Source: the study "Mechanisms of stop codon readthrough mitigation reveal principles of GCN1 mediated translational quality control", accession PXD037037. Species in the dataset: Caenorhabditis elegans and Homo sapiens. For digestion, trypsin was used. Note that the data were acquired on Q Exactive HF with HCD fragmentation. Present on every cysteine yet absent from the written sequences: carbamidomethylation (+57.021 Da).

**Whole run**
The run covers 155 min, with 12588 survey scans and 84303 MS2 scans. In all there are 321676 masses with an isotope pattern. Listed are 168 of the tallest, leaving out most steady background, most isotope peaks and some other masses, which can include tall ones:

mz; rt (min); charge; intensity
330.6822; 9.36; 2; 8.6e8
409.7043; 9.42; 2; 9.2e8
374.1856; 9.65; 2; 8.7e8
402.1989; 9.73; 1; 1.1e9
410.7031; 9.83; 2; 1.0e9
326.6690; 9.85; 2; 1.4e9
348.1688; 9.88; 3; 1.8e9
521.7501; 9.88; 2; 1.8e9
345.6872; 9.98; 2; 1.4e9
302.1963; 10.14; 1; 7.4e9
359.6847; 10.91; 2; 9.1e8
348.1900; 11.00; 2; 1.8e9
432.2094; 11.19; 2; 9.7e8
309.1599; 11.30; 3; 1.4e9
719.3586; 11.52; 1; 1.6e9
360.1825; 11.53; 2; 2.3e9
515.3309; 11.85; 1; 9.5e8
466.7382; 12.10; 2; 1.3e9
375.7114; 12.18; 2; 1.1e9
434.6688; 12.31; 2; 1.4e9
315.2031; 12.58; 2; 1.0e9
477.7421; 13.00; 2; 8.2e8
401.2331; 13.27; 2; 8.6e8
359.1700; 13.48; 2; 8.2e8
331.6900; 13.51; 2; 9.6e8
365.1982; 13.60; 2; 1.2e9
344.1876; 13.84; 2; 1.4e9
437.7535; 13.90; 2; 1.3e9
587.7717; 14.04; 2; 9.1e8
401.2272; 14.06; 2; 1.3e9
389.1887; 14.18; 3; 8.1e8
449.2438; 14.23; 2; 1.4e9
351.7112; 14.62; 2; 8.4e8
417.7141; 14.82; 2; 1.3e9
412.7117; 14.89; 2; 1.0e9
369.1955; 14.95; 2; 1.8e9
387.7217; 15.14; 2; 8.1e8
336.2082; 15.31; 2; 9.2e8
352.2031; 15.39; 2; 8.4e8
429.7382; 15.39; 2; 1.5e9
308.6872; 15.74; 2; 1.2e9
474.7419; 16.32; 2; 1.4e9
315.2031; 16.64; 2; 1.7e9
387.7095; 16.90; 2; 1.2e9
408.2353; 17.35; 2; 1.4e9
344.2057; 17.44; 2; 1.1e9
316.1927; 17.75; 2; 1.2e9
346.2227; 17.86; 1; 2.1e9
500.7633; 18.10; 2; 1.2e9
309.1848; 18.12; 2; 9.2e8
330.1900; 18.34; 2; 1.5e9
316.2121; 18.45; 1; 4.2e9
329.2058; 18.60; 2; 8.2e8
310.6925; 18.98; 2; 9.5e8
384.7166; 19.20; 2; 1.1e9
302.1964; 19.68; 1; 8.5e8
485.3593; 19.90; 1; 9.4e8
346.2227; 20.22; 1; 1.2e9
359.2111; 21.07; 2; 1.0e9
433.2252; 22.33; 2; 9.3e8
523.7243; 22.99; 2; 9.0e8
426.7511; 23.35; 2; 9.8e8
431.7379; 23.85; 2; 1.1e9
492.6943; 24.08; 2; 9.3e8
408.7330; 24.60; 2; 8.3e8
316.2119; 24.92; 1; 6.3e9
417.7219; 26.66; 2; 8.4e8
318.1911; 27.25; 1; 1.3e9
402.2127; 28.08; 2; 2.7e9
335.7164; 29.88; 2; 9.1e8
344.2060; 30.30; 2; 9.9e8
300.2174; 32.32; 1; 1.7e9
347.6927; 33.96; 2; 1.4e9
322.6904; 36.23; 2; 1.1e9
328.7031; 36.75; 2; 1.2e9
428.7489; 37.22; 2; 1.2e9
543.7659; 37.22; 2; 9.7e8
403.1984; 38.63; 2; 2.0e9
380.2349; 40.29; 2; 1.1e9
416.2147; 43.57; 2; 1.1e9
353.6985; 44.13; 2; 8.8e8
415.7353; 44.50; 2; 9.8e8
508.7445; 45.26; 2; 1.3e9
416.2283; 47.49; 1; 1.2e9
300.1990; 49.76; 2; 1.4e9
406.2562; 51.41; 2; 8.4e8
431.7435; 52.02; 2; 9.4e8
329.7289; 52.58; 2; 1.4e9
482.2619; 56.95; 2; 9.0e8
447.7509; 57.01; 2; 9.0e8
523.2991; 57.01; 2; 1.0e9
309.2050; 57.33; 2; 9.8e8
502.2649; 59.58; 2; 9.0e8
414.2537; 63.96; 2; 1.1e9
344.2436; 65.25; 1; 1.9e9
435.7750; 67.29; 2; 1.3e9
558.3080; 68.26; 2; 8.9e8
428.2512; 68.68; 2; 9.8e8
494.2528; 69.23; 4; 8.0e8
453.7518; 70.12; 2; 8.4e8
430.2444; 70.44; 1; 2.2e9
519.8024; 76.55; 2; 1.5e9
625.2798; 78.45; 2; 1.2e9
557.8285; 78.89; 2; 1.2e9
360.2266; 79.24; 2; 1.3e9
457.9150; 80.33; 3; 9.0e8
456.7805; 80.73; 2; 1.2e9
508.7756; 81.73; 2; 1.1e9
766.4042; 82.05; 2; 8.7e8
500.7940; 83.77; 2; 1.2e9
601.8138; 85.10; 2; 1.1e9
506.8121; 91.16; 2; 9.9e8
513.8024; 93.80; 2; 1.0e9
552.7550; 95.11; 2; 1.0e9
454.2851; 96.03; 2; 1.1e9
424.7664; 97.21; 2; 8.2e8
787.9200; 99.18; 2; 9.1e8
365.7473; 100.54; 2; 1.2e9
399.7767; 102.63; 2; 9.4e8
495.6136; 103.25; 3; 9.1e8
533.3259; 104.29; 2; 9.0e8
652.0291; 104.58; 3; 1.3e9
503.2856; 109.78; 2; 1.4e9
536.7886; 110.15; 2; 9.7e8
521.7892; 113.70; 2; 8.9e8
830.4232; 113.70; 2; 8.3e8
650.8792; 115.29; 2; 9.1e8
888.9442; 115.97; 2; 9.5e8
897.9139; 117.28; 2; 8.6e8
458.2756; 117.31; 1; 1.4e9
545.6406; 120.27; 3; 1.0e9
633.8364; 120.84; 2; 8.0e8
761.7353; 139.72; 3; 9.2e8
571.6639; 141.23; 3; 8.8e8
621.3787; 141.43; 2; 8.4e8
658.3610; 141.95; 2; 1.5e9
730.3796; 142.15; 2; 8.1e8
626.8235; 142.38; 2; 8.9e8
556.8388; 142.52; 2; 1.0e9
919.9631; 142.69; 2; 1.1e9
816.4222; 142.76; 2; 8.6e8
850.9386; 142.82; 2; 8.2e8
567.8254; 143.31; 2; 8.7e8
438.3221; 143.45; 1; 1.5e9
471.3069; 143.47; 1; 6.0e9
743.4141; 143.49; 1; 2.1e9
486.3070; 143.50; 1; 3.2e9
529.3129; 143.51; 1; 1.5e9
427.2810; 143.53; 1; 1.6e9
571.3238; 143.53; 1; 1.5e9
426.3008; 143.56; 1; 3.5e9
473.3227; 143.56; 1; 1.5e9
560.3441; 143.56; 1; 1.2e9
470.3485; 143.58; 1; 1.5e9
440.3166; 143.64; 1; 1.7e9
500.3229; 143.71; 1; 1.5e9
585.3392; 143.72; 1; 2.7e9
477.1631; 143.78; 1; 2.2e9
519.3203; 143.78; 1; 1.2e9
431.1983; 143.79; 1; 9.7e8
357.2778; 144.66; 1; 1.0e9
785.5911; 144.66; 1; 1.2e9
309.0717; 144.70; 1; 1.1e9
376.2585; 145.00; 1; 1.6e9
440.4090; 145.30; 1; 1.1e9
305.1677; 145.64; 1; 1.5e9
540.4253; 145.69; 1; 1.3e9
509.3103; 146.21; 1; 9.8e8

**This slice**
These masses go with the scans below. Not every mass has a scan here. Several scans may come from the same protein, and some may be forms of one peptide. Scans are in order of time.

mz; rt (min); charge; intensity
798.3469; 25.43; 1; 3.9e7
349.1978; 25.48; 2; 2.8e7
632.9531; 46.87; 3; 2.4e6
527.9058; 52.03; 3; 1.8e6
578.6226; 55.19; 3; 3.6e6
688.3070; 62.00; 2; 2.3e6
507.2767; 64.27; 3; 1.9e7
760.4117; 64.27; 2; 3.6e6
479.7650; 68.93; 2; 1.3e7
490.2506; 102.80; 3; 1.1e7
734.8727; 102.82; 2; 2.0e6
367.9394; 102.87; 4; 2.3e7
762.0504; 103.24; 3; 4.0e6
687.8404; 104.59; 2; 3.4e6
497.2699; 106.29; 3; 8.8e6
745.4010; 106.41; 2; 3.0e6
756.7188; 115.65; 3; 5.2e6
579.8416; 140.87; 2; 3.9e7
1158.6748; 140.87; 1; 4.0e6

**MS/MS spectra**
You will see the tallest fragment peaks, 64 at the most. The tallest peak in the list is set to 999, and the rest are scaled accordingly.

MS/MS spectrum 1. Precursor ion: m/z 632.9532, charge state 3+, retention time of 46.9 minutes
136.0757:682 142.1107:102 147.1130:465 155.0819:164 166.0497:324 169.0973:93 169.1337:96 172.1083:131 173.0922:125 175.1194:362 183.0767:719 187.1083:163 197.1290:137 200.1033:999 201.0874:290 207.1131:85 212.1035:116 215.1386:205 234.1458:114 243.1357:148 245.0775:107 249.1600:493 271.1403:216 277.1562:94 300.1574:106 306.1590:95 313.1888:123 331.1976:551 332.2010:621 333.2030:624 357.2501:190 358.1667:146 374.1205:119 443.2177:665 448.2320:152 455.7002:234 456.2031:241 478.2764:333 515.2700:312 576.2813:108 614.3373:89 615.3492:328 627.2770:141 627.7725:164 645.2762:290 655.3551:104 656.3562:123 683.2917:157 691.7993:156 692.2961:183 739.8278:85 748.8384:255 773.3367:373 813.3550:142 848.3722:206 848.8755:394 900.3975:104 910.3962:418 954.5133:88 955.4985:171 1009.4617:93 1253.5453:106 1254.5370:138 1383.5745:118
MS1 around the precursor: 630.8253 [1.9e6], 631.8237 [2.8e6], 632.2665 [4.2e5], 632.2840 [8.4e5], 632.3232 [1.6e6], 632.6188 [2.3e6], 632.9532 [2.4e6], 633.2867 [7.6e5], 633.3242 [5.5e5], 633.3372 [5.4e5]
What each peak is:
| m/z | ion |
|---|---|
| 175.1194 | y1 |
| 306.1590 | y2 |
| 443.2177 | y3 |
| 645.2762 | y5 |
| 773.3367 | y6 |
| 910.3962 | y7 |
| 455.7002 | y7²⁺ |
| 1009.4617 | y8 |
| 1253.5453 | y10 |
| 627.2770 | y10²⁺ |
| 691.7993 | y11²⁺ |
| 848.3722 | y14²⁺ |
| 200.1033 | b2 |
| 271.1403 | b3 |
| 739.8278 | y12-NH3²⁺ |
| 183.0767 | b2-NH3 |
| 172.1083 | a2 |
| 374.1205 | internal EDE |
| 456.2031 | y7²⁺ isotope |
| 692.2961 | y11²⁺ isotope |
| 848.8755 | y14²⁺ isotope |
Best match: AQAEIEDEVHQSDHMR via the M+2 peak
Reliability: 0.99
From: sphinganine-1-phosphate aldolase (spl-3, Q966E7)

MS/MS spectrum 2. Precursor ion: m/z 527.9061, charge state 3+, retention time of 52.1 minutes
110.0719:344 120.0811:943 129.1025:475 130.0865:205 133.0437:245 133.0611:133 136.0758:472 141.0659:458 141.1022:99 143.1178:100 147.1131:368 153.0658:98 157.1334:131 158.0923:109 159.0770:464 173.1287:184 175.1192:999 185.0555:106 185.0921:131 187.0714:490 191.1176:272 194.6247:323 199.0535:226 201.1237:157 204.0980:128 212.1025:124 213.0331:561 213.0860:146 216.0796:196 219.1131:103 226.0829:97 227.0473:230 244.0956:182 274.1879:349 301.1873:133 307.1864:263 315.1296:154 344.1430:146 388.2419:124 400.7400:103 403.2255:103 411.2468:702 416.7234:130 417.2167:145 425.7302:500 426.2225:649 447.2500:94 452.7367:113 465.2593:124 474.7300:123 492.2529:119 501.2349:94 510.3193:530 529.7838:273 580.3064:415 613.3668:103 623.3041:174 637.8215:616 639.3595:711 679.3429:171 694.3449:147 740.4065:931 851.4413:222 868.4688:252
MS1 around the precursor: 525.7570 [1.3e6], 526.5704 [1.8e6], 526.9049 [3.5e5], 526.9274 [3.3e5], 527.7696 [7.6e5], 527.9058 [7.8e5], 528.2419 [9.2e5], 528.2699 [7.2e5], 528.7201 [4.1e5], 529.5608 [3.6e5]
What each peak is:
| m/z | ion |
|---|---|
| 175.1192 | y1 |
| 388.2419 | y3 |
| 194.6247 | y3²⁺ |
| 400.7400 | y7²⁺ |
| 465.2593 | y8²⁺ |
| 529.7838 | y9²⁺ |
| 580.3064 | y10²⁺ |
| 637.8215 | y11²⁺ |
| 158.0923 | y1-NH3 |
| 133.0437 | a1 |
Best match: CM[+15.9949]DTEEILADGRR
Reliability: 0.99
From: sphinganine-1-phosphate aldolase (spl-3, Q966E7)

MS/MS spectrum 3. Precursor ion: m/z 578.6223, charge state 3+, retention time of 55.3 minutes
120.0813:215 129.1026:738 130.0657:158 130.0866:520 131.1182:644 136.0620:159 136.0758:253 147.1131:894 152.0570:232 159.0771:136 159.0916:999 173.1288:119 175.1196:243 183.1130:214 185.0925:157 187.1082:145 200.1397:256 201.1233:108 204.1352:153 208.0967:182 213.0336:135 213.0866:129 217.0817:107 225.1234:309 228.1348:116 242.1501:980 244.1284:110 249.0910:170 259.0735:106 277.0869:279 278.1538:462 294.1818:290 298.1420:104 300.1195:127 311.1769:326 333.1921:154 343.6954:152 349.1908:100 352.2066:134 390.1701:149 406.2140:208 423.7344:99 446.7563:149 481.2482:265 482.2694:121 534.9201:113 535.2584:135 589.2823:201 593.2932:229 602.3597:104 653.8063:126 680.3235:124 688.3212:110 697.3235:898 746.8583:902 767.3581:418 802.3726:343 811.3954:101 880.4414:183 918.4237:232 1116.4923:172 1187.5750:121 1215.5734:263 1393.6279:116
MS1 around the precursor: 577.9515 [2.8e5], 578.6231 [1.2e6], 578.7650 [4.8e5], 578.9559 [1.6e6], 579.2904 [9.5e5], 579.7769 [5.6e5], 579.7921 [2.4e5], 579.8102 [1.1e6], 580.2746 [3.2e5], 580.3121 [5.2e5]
What each peak is:
| m/z | ion |
|---|---|
| 147.1131 | y1 |
| 278.1538 | y2 |
| 349.1908 | y3 |
| 406.2140 | y4 |
| 423.7344 | y8²⁺ |
| 481.2482 | y9²⁺ |
| 589.2823 | y11²⁺ |
| 653.8063 | y12²⁺ |
| 1393.6279 | y13 |
| 697.3235 | y13²⁺ |
| 746.8583 | y14²⁺ |
| 242.1501 | b2 |
| 129.1026 | y1-H2O |
| 130.0866 | y1-NH3 |
| 688.3212 | y13-H2O²⁺ |
| 802.3726 | y15-NH3²⁺ |
| 225.1234 | b2-NH3 |
| 228.1348 | internal VGA |
Best match: IQVSETDDRANVGAMK
Reliability: 0.99
From: sphinganine-1-phosphate aldolase (spl-3, Q966E7)

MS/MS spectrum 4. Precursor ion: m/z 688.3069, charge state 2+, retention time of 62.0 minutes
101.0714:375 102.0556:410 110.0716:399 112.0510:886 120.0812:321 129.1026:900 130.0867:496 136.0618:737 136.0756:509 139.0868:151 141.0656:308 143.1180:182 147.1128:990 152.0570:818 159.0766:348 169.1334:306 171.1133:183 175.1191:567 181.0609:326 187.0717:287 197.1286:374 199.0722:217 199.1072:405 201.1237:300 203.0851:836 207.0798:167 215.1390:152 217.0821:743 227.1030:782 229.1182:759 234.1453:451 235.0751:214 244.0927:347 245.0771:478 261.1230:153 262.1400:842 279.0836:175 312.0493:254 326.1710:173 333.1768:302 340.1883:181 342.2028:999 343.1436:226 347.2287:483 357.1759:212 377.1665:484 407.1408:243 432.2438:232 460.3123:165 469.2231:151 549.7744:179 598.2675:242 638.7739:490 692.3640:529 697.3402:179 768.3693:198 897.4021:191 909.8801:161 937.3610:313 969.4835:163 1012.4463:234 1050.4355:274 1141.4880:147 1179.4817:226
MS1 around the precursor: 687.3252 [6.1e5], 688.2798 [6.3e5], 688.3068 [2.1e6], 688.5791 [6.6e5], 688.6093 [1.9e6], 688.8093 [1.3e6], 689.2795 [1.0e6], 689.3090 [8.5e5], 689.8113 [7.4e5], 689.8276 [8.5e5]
What each peak is:
| m/z | ion |
|---|---|
| 147.1128 | y1 |
| 333.1768 | y3 |
| 432.2438 | y4 |
| 692.3640 | y6 |
| 279.0836 | b2 |
| 407.1408 | b3 |
| 129.1026 | y1-H2O |
| 130.0867 | y1-NH3 |
| 343.1436 | b3-CH4SO |
| 101.0714 | imm Q |
| 102.0556 | imm E |
| 136.0756 | imm Y |
Best match: M[+15.9949]MQYNPYVGEK
Reliability: 0.70
Alternatives: MM[+15.9949]QYNPYVGEK (prob. 0.20)
The doubt is over which residue is modified.
From: Large ribosomal subunit protein bL32m (mrpl-32, Q04907)

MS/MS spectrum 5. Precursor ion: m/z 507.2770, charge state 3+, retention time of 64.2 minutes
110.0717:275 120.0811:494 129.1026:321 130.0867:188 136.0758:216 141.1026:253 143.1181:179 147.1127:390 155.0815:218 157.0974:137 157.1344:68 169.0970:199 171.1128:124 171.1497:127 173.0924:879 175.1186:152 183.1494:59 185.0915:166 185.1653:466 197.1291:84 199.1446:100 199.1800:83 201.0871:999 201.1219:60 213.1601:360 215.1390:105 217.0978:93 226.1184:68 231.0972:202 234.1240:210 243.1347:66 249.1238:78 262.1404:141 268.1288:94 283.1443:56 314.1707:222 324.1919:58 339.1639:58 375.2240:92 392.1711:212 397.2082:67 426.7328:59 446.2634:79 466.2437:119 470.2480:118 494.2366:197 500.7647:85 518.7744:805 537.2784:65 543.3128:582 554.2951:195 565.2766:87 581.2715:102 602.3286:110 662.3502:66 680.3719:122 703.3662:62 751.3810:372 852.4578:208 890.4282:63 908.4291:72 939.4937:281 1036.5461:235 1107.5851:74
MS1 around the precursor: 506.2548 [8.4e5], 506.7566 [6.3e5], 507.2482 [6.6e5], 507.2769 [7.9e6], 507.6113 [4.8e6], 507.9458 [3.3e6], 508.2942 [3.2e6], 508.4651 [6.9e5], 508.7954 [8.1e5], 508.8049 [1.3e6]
What each peak is:
| m/z | ion |
|---|---|
| 147.1127 | y1 |
| 262.1404 | y2 |
| 375.2240 | y3 |
| 446.2634 | y4 |
| 543.3128 | y5 |
| 680.3719 | y6 |
| 852.4578 | y8 |
| 426.7328 | y8²⁺ |
| 939.4937 | y9 |
| 470.2480 | y9²⁺ |
| 1036.5461 | y10 |
| 518.7744 | y10²⁺ |
| 1107.5851 | y11 |
| 554.2951 | y11²⁺ |
| 201.0871 | b2 |
| 314.1707 | b3 |
| 129.1026 | y1-H2O |
| 130.0867 | y1-NH3 |
| 173.0924 | a2 |
| 141.1026 | internal AP-CO |
| 143.1181 | internal VA-CO |
| 157.0974 | internal PS-CO |
| 169.0970 | internal AP |
| 171.1128 | internal VA |
| 185.0915 | internal PS |
| 185.1653 | internal IV-CO |
| 213.1601 | internal IV |
| 215.1390 | internal EI-CO |
| 243.1347 | internal EI |
| 397.2082 | internal PALD |
| 494.2366 | internal PSTAH |
| 110.0717 | imm H |
Best match: AEIVAPSTAHPALDK
Reliability: 0.99
From: sphinganine-1-phosphate aldolase (spl-3, Q966E7)

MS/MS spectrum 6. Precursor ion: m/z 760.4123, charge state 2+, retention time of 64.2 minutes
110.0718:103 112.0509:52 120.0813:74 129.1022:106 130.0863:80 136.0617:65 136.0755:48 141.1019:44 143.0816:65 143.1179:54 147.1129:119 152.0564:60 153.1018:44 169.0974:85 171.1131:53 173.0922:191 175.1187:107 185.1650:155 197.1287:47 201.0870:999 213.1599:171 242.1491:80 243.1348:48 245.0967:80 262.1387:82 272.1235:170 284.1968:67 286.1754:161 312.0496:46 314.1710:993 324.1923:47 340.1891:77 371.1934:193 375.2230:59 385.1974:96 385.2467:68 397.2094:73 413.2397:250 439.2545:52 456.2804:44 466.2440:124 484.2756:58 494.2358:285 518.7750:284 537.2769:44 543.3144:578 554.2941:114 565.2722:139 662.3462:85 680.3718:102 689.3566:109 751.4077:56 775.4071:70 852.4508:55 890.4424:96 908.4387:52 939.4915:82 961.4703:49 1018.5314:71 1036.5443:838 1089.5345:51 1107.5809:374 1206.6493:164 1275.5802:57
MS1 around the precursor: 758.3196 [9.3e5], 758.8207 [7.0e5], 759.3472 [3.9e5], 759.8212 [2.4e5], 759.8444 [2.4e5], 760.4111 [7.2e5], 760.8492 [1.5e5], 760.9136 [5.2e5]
The same neutral mass as scan 5, at another charge and at about the same time. Recurring here: scan 5's y5, y6, y8, y9, y10, y10²⁺, y11 and y11²⁺.
What each peak is:
| m/z | ion |
|---|---|
| 147.1129 | y1 |
| 262.1387 | y2 |
| 375.2230 | y3 |
| 543.3144 | y5 |
| 680.3718 | y6 |
| 751.4077 | y7 |
| 852.4508 | y8 |
| 939.4915 | y9 |
| 1036.5443 | y10 |
| 518.7750 | y10²⁺ |
| 1107.5809 | y11 |
| 554.2941 | y11²⁺ |
| 1206.6493 | y12 |
| 201.0870 | b2 |
| 314.1710 | b3 |
| 413.2397 | b4 |
| 484.2756 | b5 |
| 129.1022 | y1-H2O |
| 130.0863 | y1-NH3 |
| 1018.5314 | y10-H2O |
| 173.0922 | a2 |
| 286.1754 | a3 |
| 385.2467 | a4 |
| 456.2804 | a5 |
| 141.1019 | internal AP-CO |
| 143.1179 | internal VA-CO |
| 169.0974 | internal AP |
| 171.1131 | internal VA |
| 185.1650 | internal IV-CO |
| 213.1599 | internal IV |
| 243.1348 | internal EI |
| 284.1968 | internal IVA |
| 397.2094 | internal PALD |
| 494.2358 | internal PSTAH |
| 110.0718 | imm H |
Best match: AEIVAPSTAHPALDK
Reliability: 0.99
From: sphinganine-1-phosphate aldolase (spl-3, Q966E7)

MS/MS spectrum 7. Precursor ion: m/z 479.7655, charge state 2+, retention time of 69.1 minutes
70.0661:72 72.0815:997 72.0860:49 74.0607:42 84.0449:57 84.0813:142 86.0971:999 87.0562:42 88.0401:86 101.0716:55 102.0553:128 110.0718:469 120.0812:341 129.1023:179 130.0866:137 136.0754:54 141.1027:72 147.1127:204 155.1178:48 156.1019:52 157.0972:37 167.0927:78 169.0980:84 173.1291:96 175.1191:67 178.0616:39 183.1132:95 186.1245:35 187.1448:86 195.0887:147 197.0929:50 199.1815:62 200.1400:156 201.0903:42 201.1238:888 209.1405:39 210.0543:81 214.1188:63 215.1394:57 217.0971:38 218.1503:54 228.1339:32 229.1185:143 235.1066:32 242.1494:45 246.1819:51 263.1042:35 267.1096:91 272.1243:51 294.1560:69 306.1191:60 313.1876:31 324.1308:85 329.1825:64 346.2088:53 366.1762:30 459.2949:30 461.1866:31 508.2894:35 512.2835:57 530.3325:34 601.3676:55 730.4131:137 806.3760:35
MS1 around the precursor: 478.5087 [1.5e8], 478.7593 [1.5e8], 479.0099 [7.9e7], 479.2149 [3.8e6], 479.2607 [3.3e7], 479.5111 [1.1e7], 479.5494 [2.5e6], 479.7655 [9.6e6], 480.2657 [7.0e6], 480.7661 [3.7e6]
What each peak is:
| m/z | ion |
|---|---|
| 147.1127 | y1 |
| 218.1503 | y2 |
| 346.2088 | y3 |
| 459.2949 | y4 |
| 530.3325 | y5 |
| 601.3676 | y6 |
| 730.4131 | y7 |
| 229.1185 | b2 |
| 129.1023 | y1-H2O |
| 130.0866 | y1-NH3 |
| 200.1400 | y2-H2O |
| 329.1825 | y3-NH3 |
| 88.0401 | a1 |
| 201.1238 | a2 |
| 272.1243 | internal EAA |
| 313.1876 | internal ALQ |
| 84.0449 | imm E-H2O |
| 84.0813 | imm K-NH3 |
| 86.0971 | imm L/I |
| 101.0716 | imm Q |
| 102.0553 | imm E |
Best match: DIEAALQAK
Reliability: 0.99
From: Glutathione peroxidase 2 (gpx-2, O62327)

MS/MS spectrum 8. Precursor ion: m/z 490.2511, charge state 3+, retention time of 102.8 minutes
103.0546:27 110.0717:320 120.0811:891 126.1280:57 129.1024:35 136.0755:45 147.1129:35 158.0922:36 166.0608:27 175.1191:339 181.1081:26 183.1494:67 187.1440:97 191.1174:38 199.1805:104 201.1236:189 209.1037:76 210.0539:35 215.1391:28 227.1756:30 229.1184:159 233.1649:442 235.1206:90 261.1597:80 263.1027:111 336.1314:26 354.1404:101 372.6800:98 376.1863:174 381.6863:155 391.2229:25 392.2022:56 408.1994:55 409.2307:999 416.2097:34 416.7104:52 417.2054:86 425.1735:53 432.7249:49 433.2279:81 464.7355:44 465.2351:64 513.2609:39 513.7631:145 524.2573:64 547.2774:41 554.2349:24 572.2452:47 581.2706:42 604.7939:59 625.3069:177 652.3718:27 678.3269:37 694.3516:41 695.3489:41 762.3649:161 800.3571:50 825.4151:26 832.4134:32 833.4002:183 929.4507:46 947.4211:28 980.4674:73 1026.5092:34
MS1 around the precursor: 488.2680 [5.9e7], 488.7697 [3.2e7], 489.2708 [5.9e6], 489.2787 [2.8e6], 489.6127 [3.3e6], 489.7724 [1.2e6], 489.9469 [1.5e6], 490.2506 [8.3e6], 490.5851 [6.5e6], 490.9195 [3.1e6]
What each peak is:
| m/z | ion |
|---|---|
| 175.1191 | y1 |
| 409.2307 | y3 |
| 524.2573 | y4 |
| 625.3069 | y5 |
| 762.3649 | y6 |
| 381.6863 | y6²⁺ |
| 833.4002 | y7 |
| 417.2054 | y7²⁺ |
| 980.4674 | y8 |
| 547.2774 | y9²⁺ |
| 604.7939 | y10²⁺ |
| 678.3269 | y11²⁺ |
| 261.1597 | b2 |
| 376.1863 | b3 |
| 158.0922 | y1-NH3 |
| 391.2229 | y3-H2O |
| 392.2022 | y3-NH3 |
| 372.6800 | y6-H2O²⁺ |
| 408.1994 | y7-H2O²⁺ |
| 233.1649 | a2 |
| 181.1081 | internal AH-CO |
| 201.1236 | internal DL-CO |
| 209.1037 | internal AH |
| 229.1184 | internal DL |
| 235.1206 | internal PH |
| 263.1027 | internal FD |
| 336.1314 | internal HTD-H2O |
| 354.1404 | internal HTD |
| 110.0717 | imm H |
| 120.0811 | imm F |
Best match: LFDLFAHTDPHR
Reliability: 0.99
From: sphinganine-1-phosphate aldolase (spl-3, Q966E7)

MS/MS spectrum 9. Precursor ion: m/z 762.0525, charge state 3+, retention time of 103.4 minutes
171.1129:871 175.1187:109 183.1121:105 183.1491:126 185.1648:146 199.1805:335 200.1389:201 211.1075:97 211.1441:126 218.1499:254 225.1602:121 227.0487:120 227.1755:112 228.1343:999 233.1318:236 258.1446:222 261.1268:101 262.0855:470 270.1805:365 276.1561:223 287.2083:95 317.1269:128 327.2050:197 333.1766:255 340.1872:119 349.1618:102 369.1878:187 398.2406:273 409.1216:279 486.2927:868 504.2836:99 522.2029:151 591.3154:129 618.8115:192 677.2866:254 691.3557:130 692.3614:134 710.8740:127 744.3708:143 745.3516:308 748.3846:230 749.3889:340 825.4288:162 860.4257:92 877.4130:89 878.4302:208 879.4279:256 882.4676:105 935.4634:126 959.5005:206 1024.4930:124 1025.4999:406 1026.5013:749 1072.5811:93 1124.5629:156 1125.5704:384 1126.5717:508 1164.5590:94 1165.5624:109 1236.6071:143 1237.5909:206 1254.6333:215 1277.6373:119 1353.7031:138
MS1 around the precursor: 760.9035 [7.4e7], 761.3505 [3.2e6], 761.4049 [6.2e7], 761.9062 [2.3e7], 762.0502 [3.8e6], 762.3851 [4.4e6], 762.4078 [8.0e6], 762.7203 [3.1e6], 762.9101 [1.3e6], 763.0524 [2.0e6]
What each peak is:
| m/z | ion |
|---|---|
| 276.1561 | y2 |
| 486.2927 | y4 |
| 959.5005 | y9 |
| 1072.5811 | y10 |
| 710.8740 | y13²⁺ |
| 825.4288 | y16²⁺ |
| 262.0855 | b2 |
| 409.1216 | b3 |
| 522.2029 | b4 |
| 258.1446 | y2-H2O |
Best match: TCM[+15.9949]IIASAPNHITGTVDPIEK
Reliability: 0.90
From: sphinganine-1-phosphate aldolase (spl-3, Q966E7)

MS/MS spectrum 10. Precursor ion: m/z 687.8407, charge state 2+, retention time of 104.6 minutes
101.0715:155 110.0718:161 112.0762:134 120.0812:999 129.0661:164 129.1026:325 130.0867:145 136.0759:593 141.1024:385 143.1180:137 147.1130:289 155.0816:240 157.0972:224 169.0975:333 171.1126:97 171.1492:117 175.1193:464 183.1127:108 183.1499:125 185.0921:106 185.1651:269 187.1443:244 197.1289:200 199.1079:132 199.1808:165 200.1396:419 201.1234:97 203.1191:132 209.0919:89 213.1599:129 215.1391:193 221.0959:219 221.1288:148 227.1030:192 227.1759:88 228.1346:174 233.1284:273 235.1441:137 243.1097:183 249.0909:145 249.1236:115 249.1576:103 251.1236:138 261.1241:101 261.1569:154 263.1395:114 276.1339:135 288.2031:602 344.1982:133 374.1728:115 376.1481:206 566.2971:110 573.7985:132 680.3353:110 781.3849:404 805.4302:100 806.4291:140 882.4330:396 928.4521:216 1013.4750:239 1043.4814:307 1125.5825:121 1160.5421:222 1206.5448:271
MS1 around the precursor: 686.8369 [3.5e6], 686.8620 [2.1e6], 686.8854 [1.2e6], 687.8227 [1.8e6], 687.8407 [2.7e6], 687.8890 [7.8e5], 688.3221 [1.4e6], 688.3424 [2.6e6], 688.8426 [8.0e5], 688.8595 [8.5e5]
What each peak is:
| m/z | ion |
|---|---|
| 175.1193 | y1 |
| 566.2971 | y4 |
| 680.3353 | y5 |
| 781.3849 | y6 |
| 882.4330 | y7 |
| 1013.4750 | y8 |
| 1160.5421 | y9 |
| 215.1391 | b2 |
| 197.1289 | b2-H2O |
| 344.1982 | b3-H2O |
| 187.1443 | a2 |
| 120.0812 | imm F |
| 136.0759 | imm Y |
Best match: LTFMTTNYVER
Reliability: 0.99
From: Mitochondrial chaperone BCS1 (bcs-1, Q20755)

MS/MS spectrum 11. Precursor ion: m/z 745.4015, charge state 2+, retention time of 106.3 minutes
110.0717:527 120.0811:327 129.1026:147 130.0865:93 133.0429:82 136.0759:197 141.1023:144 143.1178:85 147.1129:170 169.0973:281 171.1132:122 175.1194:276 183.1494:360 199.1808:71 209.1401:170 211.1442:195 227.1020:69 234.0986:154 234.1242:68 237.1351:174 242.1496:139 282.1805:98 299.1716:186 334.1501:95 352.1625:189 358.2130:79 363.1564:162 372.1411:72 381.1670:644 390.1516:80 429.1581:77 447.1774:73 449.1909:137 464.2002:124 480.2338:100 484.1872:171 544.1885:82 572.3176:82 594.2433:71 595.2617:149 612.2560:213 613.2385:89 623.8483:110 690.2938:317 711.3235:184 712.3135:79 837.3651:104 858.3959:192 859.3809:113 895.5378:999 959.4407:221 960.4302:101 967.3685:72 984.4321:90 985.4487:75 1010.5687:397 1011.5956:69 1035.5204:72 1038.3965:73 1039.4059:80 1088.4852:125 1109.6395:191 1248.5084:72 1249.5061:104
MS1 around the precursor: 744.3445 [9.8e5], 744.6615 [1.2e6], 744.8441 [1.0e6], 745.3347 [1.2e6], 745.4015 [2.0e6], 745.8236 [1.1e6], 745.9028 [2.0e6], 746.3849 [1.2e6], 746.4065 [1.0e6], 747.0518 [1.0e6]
What each peak is:
| m/z | ion |
|---|---|
| 175.1194 | y1 |
| 572.3176 | y6 |
| 895.5378 | y9 |
| 1010.5687 | y10 |
| 1109.6395 | y11 |
| 623.8483 | y12²⁺ |
| 381.1670 | b3 |
| 480.2338 | b4 |
| 595.2617 | b5 |
| 363.1564 | b3-H2O |
| 352.1625 | internal HVD |
| 110.0717 | imm H |
Best match: GWHVDPLLSPAAAR
Reliability: 0.90
From: sphinganine-1-phosphate aldolase (spl-3, Q966E7)

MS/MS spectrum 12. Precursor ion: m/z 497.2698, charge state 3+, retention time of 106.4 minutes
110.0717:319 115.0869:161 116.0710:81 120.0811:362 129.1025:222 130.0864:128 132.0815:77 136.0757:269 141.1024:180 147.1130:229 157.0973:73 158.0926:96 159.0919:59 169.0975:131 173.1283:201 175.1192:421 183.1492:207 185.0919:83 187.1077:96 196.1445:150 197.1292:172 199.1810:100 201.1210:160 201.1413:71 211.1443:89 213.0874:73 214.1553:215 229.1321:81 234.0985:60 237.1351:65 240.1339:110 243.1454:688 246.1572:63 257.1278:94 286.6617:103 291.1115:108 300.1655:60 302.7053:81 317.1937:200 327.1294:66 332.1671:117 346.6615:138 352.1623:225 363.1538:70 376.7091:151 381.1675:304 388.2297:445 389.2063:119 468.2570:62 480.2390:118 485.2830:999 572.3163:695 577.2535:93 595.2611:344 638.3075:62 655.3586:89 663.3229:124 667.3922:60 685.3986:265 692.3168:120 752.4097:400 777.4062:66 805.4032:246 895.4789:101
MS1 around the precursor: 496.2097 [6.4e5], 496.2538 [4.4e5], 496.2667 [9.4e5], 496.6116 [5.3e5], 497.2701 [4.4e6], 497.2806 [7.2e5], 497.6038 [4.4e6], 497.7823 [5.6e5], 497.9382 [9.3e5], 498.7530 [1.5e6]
Same neutral mass as scan 11, at another charge and at about the same time. Recurring here: scan 11's b3, b4, b5, y1 and y6.
What each peak is:
| m/z | ion |
|---|---|
| 175.1192 | y1 |
| 246.1572 | y2 |
| 317.1937 | y3 |
| 388.2297 | y4 |
| 485.2830 | y5 |
| 243.1454 | y5²⁺ |
| 572.3163 | y6 |
| 286.6617 | y6²⁺ |
| 685.3986 | y7 |
| 381.1675 | b3 |
| 480.2390 | b4 |
| 595.2611 | b5 |
| 692.3168 | b6 |
| 346.6615 | b6²⁺ |
| 805.4032 | b7 |
| 158.0926 | y1-NH3 |
| 229.1321 | y2-NH3 |
| 300.1655 | y3-NH3 |
| 468.2570 | y5-NH3 |
| 667.3922 | y7-H2O |
| 363.1538 | b3-H2O |
| 577.2535 | b5-H2O |
| 777.4062 | a7 |
| 141.1024 | internal PA-CO |
| 157.0973 | internal SP-CO |
| 169.0975 | internal PA |
| 183.1492 | internal PL-CO |
| 185.0919 | internal SP |
| 211.1443 | internal PL |
| 213.0874 | internal DP |
| 237.1351 | internal HV |
| 240.1339 | internal PAA |
| 352.1623 | internal HVD |
| 110.0717 | imm H |
| 159.0919 | imm W |
Best match: GWHVDPLLSPAAAR
Reliability: 0.99
From: sphinganine-1-phosphate aldolase (spl-3, Q966E7)

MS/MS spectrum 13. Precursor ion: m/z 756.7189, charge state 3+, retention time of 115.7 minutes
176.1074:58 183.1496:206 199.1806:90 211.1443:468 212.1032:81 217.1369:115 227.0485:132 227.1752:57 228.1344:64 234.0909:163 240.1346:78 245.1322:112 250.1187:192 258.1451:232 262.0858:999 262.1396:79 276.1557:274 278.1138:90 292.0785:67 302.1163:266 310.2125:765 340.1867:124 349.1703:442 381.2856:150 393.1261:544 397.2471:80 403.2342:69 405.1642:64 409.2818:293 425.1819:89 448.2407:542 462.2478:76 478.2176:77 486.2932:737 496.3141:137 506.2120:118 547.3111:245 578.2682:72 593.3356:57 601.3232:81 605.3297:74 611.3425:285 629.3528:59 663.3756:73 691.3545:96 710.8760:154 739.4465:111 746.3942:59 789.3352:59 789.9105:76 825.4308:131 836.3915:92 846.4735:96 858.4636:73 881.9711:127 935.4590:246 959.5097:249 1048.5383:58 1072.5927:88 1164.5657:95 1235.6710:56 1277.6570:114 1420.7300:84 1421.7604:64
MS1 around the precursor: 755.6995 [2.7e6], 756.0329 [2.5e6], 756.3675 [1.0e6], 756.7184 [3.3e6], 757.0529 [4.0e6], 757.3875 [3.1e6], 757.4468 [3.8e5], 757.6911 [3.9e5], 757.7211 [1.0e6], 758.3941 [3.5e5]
Compared with scan 9, the neutral mass is about 16.00 Da lighter. The peaks in common include that scan's b2, y2, y4, y9, y10, y13²⁺ and y16²⁺. Shifted by that mass: scan 9's b3 to 393.1261, b4 to 506.2120.
What each peak is:
| m/z | ion |
|---|---|
| 276.1557 | y2 |
| 486.2932 | y4 |
| 601.3232 | y5 |
| 858.4636 | y8 |
| 959.5097 | y9 |
| 1072.5927 | y10 |
| 605.3297 | y11²⁺ |
| 710.8760 | y13²⁺ |
| 746.3942 | y14²⁺ |
| 789.9105 | y15²⁺ |
| 825.4308 | y16²⁺ |
| 881.9711 | y17²⁺ |
| 262.0858 | b2 |
| 393.1261 | b3 |
| 506.2120 | b4 |
| 258.1451 | y2-H2O |
| 234.0909 | a2 |
| 478.2176 | a4 |
| 340.1867 | internal PIE |
| 405.1642 | internal CMI |
| 462.2478 | internal PNHI |
Best match: TCMIIASAPNHITGTVDPIEK
Reliability: 0.99
From: sphinganine-1-phosphate aldolase (spl-3, Q966E7)

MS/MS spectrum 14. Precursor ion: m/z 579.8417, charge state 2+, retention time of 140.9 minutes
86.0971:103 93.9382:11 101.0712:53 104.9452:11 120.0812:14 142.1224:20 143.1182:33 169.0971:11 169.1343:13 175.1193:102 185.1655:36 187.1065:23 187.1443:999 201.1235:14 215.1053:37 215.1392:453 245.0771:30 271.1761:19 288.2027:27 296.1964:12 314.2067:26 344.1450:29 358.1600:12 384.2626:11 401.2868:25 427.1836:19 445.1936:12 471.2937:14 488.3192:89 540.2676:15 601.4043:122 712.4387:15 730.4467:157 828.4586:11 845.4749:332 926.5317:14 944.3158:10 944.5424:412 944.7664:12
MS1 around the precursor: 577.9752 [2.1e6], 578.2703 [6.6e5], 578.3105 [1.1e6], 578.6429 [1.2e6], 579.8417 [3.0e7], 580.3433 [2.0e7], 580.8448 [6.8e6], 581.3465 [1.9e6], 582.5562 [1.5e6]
What each peak is:
| m/z | ion |
|---|---|
| 175.1193 | y1 |
| 288.2027 | y2 |
| 401.2868 | y3 |
| 488.3192 | y4 |
| 601.4043 | y5 |
| 730.4467 | y6 |
| 845.4749 | y7 |
| 944.5424 | y8 |
| 215.1392 | b2 |
| 314.2067 | b3 |
| 271.1761 | y2-NH3 |
| 384.2626 | y3-NH3 |
| 471.2937 | y4-NH3 |
| 712.4387 | y6-H2O |
| 926.5317 | y8-H2O |
| 296.1964 | b3-H2O |
| 540.2676 | b5-H2O |
| 187.1443 | a2 |
| 201.1235 | internal LS |
| 245.0771 | internal DE |
| 344.1450 | internal VDE |
| 358.1600 | internal DEL |
| 445.1936 | internal DELS |
| 86.0971 | imm L/I |
Best match: TLVDELSLIR
Reliability: 0.99
From: sphinganine-1-phosphate aldolase (spl-3, Q966E7)

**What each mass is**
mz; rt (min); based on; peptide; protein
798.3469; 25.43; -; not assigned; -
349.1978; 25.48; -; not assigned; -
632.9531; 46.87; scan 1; AQAEIEDEVHQSDHMR via the M+2 peak; spl-3
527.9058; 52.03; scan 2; CM[+15.9949]DTEEILADGRR; spl-3
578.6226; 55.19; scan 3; IQVSETDDRANVGAMK; spl-3
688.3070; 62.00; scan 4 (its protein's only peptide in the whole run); M[+15.9949]MQYNPYVGEK (site uncertain); mrpl-32 (rests on one peptide)
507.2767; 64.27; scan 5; AEIVAPSTAHPALDK; spl-3
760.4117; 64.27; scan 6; AEIVAPSTAHPALDK; spl-3
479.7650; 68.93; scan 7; DIEAALQAK; gpx-2
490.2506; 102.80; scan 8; LFDLFAHTDPHR; spl-3
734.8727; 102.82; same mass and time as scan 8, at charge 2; LFDLFAHTDPHR; spl-3
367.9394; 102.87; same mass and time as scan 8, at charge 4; LFDLFAHTDPHR; spl-3
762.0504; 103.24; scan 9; TCM[+15.9949]IIASAPNHITGTVDPIEK; spl-3
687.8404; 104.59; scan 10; LTFMTTNYVER; bcs-1
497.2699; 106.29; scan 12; GWHVDPLLSPAAAR; spl-3
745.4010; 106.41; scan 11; GWHVDPLLSPAAAR; spl-3
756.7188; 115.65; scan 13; TCMIIASAPNHITGTVDPIEK; spl-3
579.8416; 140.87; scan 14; TLVDELSLIR; spl-3
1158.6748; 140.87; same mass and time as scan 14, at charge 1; TLVDELSLIR; spl-3

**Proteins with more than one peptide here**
- Scans 1, 2, 3, 5, 6, 8, 9, 11, 12, 13 and 14: 8 peptides of sphinganine-1-phosphate aldolase (spl-3, Q966E7). These scans cover residues 93-108, 118-130, 158-169, 228-242, 254-269, 276-296, 466-479 and 532-541 of its 606 residues.